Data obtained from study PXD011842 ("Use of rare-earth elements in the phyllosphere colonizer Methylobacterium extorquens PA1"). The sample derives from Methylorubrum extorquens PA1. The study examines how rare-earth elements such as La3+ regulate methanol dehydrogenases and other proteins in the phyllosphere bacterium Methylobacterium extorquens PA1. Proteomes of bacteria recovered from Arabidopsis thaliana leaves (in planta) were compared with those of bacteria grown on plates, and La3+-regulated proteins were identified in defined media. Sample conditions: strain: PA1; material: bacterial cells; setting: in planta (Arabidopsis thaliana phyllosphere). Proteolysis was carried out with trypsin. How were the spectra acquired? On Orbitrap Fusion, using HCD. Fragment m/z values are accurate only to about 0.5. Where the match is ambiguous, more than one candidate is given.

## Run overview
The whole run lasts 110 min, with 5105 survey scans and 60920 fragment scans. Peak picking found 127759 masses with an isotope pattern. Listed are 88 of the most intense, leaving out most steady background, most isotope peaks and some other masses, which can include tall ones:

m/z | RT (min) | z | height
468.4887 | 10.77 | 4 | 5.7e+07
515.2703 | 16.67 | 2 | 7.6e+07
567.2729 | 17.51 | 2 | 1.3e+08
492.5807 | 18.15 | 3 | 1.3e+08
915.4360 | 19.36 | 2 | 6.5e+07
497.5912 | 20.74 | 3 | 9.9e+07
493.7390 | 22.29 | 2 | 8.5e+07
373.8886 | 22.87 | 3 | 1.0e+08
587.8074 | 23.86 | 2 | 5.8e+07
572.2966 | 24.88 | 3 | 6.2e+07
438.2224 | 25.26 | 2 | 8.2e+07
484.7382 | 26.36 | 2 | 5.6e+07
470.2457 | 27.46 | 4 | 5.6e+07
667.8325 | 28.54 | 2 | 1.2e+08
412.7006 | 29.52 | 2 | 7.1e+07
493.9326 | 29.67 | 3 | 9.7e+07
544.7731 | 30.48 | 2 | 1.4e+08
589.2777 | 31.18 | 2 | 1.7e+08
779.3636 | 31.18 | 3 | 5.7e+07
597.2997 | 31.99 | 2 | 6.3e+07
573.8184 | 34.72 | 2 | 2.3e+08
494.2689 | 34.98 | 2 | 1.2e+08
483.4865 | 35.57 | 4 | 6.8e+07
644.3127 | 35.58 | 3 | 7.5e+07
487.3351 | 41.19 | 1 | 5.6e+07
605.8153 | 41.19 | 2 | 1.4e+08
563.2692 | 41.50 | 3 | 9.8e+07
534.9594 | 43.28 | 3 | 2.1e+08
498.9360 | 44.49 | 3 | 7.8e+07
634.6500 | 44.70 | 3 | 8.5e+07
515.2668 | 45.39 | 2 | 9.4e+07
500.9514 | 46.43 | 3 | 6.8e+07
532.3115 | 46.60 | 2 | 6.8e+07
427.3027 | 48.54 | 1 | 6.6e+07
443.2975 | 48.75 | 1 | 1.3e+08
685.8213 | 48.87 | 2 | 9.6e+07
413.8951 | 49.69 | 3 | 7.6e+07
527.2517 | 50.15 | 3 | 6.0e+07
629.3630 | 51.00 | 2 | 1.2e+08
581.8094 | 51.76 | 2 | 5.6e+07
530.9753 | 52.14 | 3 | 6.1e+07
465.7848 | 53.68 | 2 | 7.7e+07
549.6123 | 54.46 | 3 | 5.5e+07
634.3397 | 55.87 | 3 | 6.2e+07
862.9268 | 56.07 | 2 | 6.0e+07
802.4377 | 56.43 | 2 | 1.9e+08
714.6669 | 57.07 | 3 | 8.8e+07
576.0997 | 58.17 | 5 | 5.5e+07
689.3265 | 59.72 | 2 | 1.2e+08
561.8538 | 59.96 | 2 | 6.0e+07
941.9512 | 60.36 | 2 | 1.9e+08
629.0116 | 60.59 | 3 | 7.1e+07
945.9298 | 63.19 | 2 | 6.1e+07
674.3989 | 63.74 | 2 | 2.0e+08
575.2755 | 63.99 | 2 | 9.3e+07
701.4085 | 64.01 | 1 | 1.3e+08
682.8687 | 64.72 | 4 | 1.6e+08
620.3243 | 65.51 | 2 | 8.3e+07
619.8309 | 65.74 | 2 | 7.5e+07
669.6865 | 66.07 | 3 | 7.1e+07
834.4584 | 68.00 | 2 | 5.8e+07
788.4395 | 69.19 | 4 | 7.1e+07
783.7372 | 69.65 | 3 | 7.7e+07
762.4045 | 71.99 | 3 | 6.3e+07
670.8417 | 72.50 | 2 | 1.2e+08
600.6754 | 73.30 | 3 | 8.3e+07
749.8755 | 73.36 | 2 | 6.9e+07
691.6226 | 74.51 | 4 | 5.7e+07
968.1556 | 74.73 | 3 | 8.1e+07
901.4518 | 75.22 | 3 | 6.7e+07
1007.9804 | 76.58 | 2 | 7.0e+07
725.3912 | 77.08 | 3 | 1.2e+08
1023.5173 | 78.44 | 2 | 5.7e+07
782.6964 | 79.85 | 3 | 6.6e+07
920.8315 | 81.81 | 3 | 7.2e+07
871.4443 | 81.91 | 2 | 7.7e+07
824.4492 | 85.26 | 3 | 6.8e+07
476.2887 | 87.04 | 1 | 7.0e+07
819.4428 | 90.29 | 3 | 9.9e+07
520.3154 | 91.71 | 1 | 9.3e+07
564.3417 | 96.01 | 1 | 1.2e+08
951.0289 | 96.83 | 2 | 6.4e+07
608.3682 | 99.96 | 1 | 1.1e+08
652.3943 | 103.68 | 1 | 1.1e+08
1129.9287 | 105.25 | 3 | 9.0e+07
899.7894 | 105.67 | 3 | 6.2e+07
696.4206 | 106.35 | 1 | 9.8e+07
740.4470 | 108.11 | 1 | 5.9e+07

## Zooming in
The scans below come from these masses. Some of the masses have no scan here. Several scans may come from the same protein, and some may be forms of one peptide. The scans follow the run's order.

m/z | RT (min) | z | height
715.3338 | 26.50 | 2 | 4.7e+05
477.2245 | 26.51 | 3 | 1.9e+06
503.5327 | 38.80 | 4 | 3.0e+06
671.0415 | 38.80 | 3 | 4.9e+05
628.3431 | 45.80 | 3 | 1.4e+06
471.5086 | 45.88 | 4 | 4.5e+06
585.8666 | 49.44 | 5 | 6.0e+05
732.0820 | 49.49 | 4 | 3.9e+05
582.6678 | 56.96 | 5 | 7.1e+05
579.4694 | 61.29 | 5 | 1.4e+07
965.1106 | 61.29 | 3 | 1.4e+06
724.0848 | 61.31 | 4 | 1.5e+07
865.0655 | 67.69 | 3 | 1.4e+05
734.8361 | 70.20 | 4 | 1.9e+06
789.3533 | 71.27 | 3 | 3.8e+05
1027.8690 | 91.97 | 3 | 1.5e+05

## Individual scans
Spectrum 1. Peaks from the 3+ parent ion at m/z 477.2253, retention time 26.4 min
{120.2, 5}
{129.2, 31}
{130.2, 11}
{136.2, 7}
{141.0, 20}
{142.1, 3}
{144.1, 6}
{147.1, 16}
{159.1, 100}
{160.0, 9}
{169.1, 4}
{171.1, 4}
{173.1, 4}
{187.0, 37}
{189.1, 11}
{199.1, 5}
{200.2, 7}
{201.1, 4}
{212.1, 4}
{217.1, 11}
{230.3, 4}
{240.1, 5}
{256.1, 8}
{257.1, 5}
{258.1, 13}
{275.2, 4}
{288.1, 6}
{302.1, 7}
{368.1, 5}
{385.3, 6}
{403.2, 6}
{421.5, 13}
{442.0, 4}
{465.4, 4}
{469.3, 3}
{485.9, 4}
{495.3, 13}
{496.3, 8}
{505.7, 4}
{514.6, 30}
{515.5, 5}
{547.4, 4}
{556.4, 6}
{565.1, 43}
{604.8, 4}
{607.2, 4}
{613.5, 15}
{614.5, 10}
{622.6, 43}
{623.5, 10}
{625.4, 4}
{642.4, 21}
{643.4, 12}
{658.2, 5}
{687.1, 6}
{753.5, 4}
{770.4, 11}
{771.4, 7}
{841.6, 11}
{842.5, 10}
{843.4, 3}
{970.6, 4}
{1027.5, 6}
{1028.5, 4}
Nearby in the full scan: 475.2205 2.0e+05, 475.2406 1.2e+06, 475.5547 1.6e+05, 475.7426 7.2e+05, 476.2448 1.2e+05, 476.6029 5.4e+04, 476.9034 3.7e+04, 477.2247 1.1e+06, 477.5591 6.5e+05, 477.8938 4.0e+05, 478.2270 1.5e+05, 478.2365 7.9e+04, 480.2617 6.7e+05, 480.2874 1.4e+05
Proposed peptide: DADTGEAKFGYQK
Confidence: secure
Not ruled out: nothing close
Source protein: Methanol dehydrogenase, alpha subunit (mxaF, A0A1P8QPB7, Methylorubrum extorquens)
Ion assignments: 120.2 (immonium F); 129.2 (y1-H2O); 136.2 (immonium Y); 147.1 (y1); 159.1 (a2); 169.1 (b2-H2O); 187.0 (b2); 275.2 (y2); 302.1 (b3); 403.2 (b4); 421.5 (y7 2+); 485.9 (y8 2+); 495.3 (y4); 514.6 (y9 2+); 565.1 (y10 2+); 613.5 (y11-H2O 2+); 622.6 (y11 2+); 625.4 (y5-NH3); 642.4 (y5); 770.4 (y6); 771.4 (y6 M+1); 841.6 (y7); 970.6 (y8); 1027.5 (y9); 1028.5 (y9 M+1)

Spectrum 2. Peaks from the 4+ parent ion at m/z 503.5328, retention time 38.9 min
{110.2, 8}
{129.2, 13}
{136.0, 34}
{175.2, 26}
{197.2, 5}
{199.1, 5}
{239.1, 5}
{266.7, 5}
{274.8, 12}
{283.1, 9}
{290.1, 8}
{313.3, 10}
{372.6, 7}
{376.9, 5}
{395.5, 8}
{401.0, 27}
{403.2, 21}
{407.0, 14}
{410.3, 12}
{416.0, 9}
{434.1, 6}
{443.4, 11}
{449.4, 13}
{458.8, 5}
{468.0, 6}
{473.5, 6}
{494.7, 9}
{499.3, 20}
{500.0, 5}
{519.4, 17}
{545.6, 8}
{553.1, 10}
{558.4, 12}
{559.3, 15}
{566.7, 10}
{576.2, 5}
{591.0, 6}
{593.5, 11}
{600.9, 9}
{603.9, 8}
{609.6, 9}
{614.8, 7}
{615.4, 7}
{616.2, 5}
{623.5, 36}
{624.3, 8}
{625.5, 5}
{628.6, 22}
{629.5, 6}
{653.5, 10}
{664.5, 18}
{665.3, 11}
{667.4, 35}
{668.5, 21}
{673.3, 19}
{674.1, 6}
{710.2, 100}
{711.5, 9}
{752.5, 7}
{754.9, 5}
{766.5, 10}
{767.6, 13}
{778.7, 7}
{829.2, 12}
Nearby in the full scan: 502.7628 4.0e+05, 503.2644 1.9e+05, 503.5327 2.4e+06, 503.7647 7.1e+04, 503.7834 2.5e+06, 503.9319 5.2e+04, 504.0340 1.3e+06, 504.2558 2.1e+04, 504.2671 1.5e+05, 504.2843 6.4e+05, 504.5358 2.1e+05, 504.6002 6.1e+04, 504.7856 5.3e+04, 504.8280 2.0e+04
Proposed peptide: KLLTHPDRNGIVYTLDR
Confidence: secure
Not ruled out: nothing close
Source protein: Methanol dehydrogenase, alpha subunit (mxaF, A0A1P8QPB7, Methylorubrum extorquens)
Ion assignments: 110.2 (immonium H); 136.0 (immonium Y); 175.2 (y1); 290.1 (y2); 499.3 (prec-H2O 4+); 566.7 (b10 2+); 593.5 (b5); 603.9 (y10 2+); 623.5 (b11 2+); 628.6 (y16 3+); 667.4 (y5); 673.3 (b12 2+ or b6-NH3); 710.2 (y12 2+); 766.5 (y6); 778.7 (y13 2+); 829.2 (y14 2+)

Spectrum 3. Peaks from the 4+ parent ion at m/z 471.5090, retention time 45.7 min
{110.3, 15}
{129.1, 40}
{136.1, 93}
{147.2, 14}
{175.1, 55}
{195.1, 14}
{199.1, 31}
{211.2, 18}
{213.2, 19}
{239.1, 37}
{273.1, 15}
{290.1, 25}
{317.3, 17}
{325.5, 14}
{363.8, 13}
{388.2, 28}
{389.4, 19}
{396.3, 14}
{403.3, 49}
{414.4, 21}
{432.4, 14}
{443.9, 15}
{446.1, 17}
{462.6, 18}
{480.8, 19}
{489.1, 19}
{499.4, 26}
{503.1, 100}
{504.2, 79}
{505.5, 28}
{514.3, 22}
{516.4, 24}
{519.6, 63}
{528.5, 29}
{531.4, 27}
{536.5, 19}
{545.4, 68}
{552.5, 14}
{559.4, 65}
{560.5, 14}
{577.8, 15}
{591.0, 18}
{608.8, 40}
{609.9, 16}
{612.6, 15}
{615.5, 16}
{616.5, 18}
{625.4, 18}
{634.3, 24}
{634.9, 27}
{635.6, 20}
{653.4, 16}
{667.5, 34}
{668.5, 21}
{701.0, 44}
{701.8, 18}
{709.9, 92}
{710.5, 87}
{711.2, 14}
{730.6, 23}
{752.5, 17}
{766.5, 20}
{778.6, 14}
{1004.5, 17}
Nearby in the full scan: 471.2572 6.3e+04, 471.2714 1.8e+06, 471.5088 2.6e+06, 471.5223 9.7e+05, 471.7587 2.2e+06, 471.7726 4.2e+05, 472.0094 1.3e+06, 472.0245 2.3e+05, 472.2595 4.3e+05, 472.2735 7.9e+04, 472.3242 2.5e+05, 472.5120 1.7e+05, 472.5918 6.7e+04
Against scan 2, the neutral mass is about 128.10 Da lighter. The peaks in common include scan 2's y1, y2, y5, y6, y12 2+ and y13 2+. Moved by the same mass, divided by the ion's charge: that scan's b10 2+ to 503.1 (b9 2+ here), b11 2+ to 559.4 (b10 2+ here).
Proposed peptide: LLTHPDRNGIVYTLDR
Confidence: secure
Not ruled out: nothing close
Source protein: Methanol dehydrogenase, alpha subunit (mxaF, A0A1P8QPB7, Methylorubrum extorquens)
Ion assignments: 136.1 (immonium Y); 175.1 (y1); 199.1 (a2); 273.1 (y2-NH3); 290.1 (y2); 403.3 (y3); 503.1 (b9 2+); 504.2 (y4); 519.6 (y13 3+); 559.4 (b10 2+); 608.8 (b11 2+); 667.5 (y5); 709.9 (y12 2+); 766.5 (y6); 778.6 (y13 2+); 1004.5 (b9)

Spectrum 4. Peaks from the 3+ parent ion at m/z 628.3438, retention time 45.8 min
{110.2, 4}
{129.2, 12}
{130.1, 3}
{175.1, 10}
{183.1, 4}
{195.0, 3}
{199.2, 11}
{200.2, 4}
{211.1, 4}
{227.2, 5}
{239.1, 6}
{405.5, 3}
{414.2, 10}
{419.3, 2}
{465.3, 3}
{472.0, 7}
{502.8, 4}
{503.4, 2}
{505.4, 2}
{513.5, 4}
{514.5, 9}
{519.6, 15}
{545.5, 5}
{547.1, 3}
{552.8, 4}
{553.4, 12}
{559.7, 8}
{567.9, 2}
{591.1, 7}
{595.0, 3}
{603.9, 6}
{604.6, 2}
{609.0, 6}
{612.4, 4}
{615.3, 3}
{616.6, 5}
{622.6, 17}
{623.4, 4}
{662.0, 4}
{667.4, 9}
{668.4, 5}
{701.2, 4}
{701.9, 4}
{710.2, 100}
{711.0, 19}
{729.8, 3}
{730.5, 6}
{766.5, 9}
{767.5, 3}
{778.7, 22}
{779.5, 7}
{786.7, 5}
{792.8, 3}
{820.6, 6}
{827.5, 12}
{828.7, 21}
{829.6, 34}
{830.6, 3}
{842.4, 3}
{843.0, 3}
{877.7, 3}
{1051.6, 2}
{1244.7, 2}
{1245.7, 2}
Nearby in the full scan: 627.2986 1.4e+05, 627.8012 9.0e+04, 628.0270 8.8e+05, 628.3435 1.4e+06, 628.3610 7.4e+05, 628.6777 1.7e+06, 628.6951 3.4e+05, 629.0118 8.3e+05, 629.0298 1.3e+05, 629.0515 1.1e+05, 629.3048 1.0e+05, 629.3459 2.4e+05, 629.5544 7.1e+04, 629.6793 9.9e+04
The same neutral mass as scan 3, at another charge and at about the same time. Recurring here: that scan's b10 2+, b11 2+, y1, y5, y6, y12 2+, y13 2+ and y13 3+.
Proposed peptide: LLTHPDRNGIVYTLDR
Confidence: secure
Not ruled out: nothing close
Source protein: Methanol dehydrogenase, alpha subunit (mxaF, A0A1P8QPB7, Methylorubrum extorquens)
Ion assignments: 110.2 (immonium H); 175.1 (y1); 199.2 (a2); 227.2 (b2); 465.3 (b4); 502.8 (b9 2+); 519.6 (y13 3+); 553.4 (y14 3+); 559.7 (b10 2+); 603.9 (y10 2+); 609.0 (b11 2+); 622.6 (prec-H2O 3+); 667.4 (y5); 668.4 (y5 M+1); 710.2 (y12 2+); 766.5 (y6); 767.5 (y6 M+1); 778.7 (y13 2+); 828.7 (y14 2+)

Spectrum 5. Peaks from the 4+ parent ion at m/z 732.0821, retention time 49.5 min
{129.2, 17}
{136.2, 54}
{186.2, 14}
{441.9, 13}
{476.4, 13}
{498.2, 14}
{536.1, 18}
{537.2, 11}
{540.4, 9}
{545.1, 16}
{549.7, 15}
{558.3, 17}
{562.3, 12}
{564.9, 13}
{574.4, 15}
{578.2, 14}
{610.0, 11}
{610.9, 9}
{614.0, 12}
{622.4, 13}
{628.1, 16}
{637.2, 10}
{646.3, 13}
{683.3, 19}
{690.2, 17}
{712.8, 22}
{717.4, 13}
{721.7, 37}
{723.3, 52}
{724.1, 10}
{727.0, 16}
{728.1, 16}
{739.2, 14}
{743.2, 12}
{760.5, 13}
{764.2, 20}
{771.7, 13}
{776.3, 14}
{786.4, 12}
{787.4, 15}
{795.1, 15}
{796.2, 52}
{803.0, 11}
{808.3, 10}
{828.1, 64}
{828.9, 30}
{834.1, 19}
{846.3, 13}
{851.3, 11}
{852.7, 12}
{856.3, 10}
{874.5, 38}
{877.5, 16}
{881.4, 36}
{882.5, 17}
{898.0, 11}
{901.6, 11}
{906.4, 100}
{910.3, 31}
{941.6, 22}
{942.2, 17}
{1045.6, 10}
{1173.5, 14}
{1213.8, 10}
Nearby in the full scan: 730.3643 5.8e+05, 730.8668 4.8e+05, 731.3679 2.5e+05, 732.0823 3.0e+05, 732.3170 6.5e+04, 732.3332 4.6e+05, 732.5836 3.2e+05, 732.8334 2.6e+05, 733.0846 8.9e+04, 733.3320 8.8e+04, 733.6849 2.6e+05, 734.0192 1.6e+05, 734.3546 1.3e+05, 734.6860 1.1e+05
Proposed peptide: TPHDEWDYAGVNVM(ox)M(ox)LSEQKDKDGK
Confidence: probable
Not ruled out: nothing close
Source protein: Methanol dehydrogenase, alpha subunit (mxaF, A0A1P8QPB7, Methylorubrum extorquens)
Ion assignments: 129.2 (y1-H2O); 136.2 (immonium Y); 186.2 (y2-H2O); 558.3 (b9 2+); 562.3 (y5); 574.4 (y10 2+); 628.1 (y17 3+); 721.7 (y12 2+); 743.2 (b13 2+); 828.1 (y14 2+); 877.5 (y15 2+); 881.4 (b7); 882.5 (b7 M+1); 906.4 (y16 2+); 941.6 (y17 2+); 1045.6 (b18-H2O 2+); 1173.5 (y20 2+ or b20-H2O 2+)

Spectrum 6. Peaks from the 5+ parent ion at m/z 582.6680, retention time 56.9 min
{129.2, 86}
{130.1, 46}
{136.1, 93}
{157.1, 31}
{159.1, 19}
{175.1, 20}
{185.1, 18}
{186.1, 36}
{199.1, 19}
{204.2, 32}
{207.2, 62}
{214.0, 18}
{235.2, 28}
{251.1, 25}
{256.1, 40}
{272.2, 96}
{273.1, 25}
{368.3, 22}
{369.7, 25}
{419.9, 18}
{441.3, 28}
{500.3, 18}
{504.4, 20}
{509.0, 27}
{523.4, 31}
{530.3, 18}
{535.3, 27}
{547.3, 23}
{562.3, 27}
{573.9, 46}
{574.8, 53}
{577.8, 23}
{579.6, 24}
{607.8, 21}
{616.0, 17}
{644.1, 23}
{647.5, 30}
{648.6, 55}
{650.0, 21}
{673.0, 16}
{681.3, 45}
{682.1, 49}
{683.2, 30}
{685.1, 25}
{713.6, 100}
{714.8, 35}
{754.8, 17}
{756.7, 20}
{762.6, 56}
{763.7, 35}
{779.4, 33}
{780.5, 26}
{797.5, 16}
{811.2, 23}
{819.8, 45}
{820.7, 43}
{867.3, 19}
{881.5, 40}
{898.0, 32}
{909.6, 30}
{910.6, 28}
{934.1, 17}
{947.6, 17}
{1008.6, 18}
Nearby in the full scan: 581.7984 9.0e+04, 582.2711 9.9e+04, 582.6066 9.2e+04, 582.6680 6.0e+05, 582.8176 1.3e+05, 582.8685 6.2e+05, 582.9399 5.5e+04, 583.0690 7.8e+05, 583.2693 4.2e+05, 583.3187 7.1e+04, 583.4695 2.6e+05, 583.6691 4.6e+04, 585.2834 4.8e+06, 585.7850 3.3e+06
Against scan 5, the neutral mass is about 16.00 Da lighter. Shared peaks include that scan's b7 and y5. Shifted by that mass, divided by the ion's charge: that scan's y12 2+ to 713.6, y14 2+ to 819.8, y16 2+ to 898.0.
Proposed peptide: TPHDEWDYAGVNVMM(ox)LSEQKDKDGK
Confidence: favoured
Not ruled out: TPHDEWDYAGVNVM(ox)MLSEQKDKDGK (outside chance)
The peaks do not settle the modification site.
Source protein: Methanol dehydrogenase, alpha subunit (mxaF, A0A1P8QPB7, Methylorubrum extorquens)
Ion assignments for the first candidate: 129.2 (y1-H2O); 136.1 (immonium Y); 159.1 (immonium W); 186.1 (y2-H2O); 199.1 (b2); 204.2 (y2); 441.3 (b7 2+); 562.3 (y5); 713.6 (y12 2+); 819.8 (y14 2+); 881.5 (b7); 898.0 (y16 2+); 947.6 (y8)

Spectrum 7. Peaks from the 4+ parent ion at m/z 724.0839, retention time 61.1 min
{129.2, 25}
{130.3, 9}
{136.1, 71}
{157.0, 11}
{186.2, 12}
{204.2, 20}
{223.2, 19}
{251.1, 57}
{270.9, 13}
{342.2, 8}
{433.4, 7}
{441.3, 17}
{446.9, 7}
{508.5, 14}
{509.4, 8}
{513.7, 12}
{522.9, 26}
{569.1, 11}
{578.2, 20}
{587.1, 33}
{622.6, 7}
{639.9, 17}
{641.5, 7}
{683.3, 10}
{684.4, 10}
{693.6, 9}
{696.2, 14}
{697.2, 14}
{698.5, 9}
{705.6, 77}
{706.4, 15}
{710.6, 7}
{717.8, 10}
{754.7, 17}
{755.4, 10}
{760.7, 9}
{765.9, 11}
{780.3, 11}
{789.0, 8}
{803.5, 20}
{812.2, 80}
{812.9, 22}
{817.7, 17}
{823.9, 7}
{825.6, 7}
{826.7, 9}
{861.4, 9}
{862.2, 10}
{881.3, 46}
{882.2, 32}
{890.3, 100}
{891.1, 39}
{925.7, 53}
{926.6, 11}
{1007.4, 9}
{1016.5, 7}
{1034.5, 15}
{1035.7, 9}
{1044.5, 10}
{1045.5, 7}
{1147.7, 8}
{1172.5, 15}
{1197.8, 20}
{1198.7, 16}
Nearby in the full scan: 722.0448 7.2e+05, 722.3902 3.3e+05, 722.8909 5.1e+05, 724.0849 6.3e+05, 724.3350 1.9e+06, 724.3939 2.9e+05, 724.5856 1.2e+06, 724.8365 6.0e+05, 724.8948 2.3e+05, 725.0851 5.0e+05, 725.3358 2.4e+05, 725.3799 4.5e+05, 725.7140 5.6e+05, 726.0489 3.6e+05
Against scan 5, the neutral mass is about 31.99 Da lighter. Shared peaks include that scan's b7. Moved by the same mass, divided by the ion's charge: that scan's y12 2+ to 705.6, y14 2+ to 812.2, y15 2+ to 861.4, y16 2+ to 890.3, y17 2+ to 925.7.
Proposed peptide: TPHDEWDYAGVNVMMLSEQKDKDGK
Confidence: secure
Not ruled out: nothing close
Source protein: Methanol dehydrogenase, alpha subunit (mxaF, A0A1P8QPB7, Methylorubrum extorquens)
Ion assignments: 129.2 (y1-H2O); 136.1 (immonium Y); 186.2 (y2-H2O); 204.2 (y2); 441.3 (b7 2+); 522.9 (b8 2+); 587.1 (b10 2+); 639.9 (y11 2+); 684.4 (b12-H2O 2+); 693.6 (b12 2+); 705.6 (y12 2+); 812.2 (y14 2+); 861.4 (y15 2+); 881.3 (b7); 882.2 (b7 M+1); 890.3 (y16 2+); 925.7 (y17 2+); 1007.4 (y18 2+); 1034.5 (y9); 1044.5 (b8); 1045.5 (b8 M+1); 1147.7 (y10); 1172.5 (b10)

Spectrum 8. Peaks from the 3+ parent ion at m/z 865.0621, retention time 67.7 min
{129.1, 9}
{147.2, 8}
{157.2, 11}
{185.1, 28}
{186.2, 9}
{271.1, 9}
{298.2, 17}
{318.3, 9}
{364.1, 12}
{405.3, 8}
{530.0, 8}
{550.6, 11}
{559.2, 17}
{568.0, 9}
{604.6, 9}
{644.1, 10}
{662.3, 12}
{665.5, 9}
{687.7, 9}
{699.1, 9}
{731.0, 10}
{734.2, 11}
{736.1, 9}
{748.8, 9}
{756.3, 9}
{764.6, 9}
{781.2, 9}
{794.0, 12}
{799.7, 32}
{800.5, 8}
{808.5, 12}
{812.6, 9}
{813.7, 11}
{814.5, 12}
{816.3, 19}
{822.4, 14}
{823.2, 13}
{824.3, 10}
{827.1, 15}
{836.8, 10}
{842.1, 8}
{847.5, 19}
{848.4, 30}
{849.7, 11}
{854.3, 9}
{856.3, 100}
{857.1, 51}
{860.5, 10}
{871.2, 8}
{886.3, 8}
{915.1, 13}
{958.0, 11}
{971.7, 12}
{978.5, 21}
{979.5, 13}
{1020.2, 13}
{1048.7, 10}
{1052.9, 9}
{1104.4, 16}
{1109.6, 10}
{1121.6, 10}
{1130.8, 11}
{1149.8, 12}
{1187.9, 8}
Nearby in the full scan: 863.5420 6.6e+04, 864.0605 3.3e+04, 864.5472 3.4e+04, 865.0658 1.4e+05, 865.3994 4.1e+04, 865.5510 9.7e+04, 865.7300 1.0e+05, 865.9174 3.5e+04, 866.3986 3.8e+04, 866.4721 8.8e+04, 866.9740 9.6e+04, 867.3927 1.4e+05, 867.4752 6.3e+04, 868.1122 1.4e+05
Proposed peptide: TPHDEWDYAGVNVMMLSEQKDK
Confidence: probable
Not ruled out: nothing close
Source protein: Methanol dehydrogenase, alpha subunit (mxaF, A0A1P8QPB7, Methylorubrum extorquens)
Ion assignments: 129.1 (y1-H2O); 147.2 (y1); 808.5 (b14 2+); 847.5 (y7); 978.5 (y8); 979.5 (y8 M+1); 1109.6 (y9)

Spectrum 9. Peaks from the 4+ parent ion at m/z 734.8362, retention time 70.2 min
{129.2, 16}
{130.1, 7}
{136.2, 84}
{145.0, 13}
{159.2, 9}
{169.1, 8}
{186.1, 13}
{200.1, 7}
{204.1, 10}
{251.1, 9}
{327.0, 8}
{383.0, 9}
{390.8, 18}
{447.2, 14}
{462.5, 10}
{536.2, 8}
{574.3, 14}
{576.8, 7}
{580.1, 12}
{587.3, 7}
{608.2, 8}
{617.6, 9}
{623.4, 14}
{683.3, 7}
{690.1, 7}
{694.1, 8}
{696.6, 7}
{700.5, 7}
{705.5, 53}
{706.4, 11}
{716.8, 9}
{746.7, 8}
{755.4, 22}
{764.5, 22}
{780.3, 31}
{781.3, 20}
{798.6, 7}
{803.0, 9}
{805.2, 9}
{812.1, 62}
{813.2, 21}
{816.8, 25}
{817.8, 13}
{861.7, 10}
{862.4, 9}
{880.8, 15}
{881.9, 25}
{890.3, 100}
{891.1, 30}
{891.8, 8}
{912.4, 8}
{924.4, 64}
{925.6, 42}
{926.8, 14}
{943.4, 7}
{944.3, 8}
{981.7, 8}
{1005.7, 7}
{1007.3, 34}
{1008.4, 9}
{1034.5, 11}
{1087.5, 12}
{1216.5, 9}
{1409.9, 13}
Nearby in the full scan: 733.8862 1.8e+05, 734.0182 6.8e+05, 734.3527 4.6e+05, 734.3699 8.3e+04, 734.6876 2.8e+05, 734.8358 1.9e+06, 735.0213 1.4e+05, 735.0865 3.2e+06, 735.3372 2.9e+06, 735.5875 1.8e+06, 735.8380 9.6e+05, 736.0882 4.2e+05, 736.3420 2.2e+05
Relative to scan 7, this peptide measures about 43.01 Da heavier. Shared peaks include that scan's y2, y9, y12 2+, y14 2+, y15 2+, y16 2+ and y18 2+. Moved by the same mass, divided by the ion's charge: that scan's b7 to 924.4, b8 to 1087.5, b10 2+ to 608.2.
Proposed peptide: (carb)-TPHDEWDYAGVNVMMLSEQKDKDGK
Confidence: uncertain
Not ruled out: nothing close
Source protein: Methanol dehydrogenase, alpha subunit (mxaF, A0A1P8QPB7, Methylorubrum extorquens), if the peptide is right
Ion assignments: 129.2 (y1-H2O); 136.2 (immonium Y); 145.0 (b1); 159.2 (immonium W); 186.1 (y2-H2O); 204.1 (y2); 447.2 (y4); 574.3 (y10 2+); 580.1 (b9 2+); 608.2 (b10 2+); 617.6 (y17 3+); 623.4 (b5); 696.6 (y12-H2O 2+); 705.5 (y12 2+); 755.4 (y13 2+ or b13-H2O 2+); 764.5 (b13 2+); 803.0 (y14-H2O 2+); 812.1 (y14 2+); 861.7 (y15 2+); 890.3 (y16 2+); 924.4 (b7); 1007.3 (y18 2+); 1034.5 (y9); 1087.5 (b8); 1409.9 (y12)

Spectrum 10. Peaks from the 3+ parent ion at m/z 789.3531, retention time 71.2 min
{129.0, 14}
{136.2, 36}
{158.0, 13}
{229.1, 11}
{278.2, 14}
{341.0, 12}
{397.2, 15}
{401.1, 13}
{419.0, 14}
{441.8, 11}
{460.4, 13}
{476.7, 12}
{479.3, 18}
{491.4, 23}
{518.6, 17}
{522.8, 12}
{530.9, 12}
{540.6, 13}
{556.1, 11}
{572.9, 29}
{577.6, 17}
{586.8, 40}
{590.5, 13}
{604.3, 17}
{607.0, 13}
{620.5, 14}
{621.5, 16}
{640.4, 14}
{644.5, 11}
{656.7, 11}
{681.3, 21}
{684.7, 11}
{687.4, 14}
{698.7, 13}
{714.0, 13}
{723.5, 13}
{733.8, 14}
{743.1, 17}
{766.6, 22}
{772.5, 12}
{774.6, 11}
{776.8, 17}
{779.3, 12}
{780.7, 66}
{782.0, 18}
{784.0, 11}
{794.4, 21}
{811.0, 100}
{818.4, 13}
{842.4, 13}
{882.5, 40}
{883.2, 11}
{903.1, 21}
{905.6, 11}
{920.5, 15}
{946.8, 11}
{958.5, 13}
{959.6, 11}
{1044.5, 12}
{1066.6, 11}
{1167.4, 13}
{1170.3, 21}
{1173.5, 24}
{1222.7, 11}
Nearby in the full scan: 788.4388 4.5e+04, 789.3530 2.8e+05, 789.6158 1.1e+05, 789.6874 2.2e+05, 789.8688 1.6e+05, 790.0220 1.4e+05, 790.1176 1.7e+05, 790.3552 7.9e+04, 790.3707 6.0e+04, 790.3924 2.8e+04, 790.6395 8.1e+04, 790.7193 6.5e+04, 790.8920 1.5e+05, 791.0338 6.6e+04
Relative to scan 7, the neutral mass is about 527.27 Da lighter. The peaks in common include that scan's b8, b8 2+ and b10 2+.
Proposed peptide: TPHDEWDYAGVNVMM(ox)LSEQK
Confidence: uncertain
Not ruled out: TPHDEWDYAGVNVM(ox)MLSEQK (uncertain)
The peaks do not settle the modification site.
Source protein: Methanol dehydrogenase, alpha subunit (mxaF, A0A1P8QPB7, Methylorubrum extorquens)
Ion assignments for the first candidate: 136.2 (immonium Y); 491.4 (y4); 522.8 (b8 2+); 586.8 (b10 2+); 604.3 (y5); 743.1 (b13 2+); 882.5 (y7); 958.5 (y16 2+); 1044.5 (b8)

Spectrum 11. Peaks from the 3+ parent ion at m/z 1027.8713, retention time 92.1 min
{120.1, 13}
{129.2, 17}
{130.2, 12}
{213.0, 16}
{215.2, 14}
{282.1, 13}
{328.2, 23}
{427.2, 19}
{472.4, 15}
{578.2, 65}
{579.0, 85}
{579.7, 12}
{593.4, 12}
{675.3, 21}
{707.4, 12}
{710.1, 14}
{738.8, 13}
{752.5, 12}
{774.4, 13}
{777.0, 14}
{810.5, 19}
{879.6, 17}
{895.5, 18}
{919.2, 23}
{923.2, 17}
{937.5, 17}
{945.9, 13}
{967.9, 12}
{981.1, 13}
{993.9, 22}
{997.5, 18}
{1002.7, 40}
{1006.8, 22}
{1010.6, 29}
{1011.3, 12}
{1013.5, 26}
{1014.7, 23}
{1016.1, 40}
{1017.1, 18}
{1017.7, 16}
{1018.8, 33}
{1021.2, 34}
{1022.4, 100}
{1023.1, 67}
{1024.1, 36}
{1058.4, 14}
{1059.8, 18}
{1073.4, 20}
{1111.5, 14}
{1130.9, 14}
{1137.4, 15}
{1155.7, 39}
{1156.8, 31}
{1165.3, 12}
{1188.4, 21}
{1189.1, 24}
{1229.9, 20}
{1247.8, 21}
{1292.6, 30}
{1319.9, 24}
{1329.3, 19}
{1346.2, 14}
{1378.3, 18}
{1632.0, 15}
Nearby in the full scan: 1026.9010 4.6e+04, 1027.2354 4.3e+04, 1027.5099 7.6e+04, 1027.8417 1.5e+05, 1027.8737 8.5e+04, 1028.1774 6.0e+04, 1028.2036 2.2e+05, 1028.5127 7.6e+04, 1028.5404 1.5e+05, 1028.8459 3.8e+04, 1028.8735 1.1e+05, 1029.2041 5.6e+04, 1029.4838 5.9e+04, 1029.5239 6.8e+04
Proposed peptide: (carb)-NGIVYTLDRTDGALVSANKLDDTVNVFK
Confidence: outside chance
Not ruled out: nothing close
Source protein: Methanol dehydrogenase, alpha subunit (mxaF, A0A1P8QPB7, Methylorubrum extorquens), if the peptide is right
Ion assignments: 120.1 (immonium F); 215.2 (b2); 328.2 (b3); 427.2 (b4); 579.0 (y16 3+); 707.4 (y6); 895.5 (b17 2+); 937.5 (y8); 1073.4 (b20 2+ or y20-H2O 2+); 1130.9 (b21 2+ or y21-H2O 2+); 1188.4 (b22 2+); 1292.6 (y11)

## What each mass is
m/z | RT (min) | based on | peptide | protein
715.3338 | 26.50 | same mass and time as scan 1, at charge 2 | DADTGEAKFGYQK | mxaF
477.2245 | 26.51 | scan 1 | DADTGEAKFGYQK | mxaF
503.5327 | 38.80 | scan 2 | KLLTHPDRNGIVYTLDR | mxaF
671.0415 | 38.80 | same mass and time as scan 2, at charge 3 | KLLTHPDRNGIVYTLDR | mxaF
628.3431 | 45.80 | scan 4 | LLTHPDRNGIVYTLDR | mxaF
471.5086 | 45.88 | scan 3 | LLTHPDRNGIVYTLDR | mxaF
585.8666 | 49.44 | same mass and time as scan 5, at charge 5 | TPHDEWDYAGVNVM(ox)M(ox)LSEQKDKDGK | mxaF
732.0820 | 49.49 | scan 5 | TPHDEWDYAGVNVM(ox)M(ox)LSEQKDKDGK | mxaF
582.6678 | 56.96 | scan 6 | TPHDEWDYAGVNVMM(ox)LSEQKDKDGK (site uncertain) | mxaF
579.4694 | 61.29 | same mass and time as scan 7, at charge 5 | TPHDEWDYAGVNVMMLSEQKDKDGK | mxaF
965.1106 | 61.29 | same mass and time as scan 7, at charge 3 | TPHDEWDYAGVNVMMLSEQKDKDGK | mxaF
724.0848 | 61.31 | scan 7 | TPHDEWDYAGVNVMMLSEQKDKDGK | mxaF
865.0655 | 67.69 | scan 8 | TPHDEWDYAGVNVMMLSEQKDK | mxaF
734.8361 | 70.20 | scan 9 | (carb)-TPHDEWDYAGVNVMMLSEQKDKDGK (uncertain) | mxaF, if the peptide is right
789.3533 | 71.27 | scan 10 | TPHDEWDYAGVNVMM(ox)LSEQK (site uncertain) | mxaF
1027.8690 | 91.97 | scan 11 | (carb)-NGIVYTLDRTDGALVSANKLDDTVNVFK (only a guess) | mxaF, if the peptide is right

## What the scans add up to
- Scans 1, 2, 3, 4, 5, 6, 7, 8 and 10: 6 peptides of Methanol dehydrogenase, alpha subunit (mxaF, A0A1P8QPB7, Methylorubrum extorquens). These scans cover residues 311-348 and 351-367 of its 626 residues. Scans 9 and 11 may belong here too.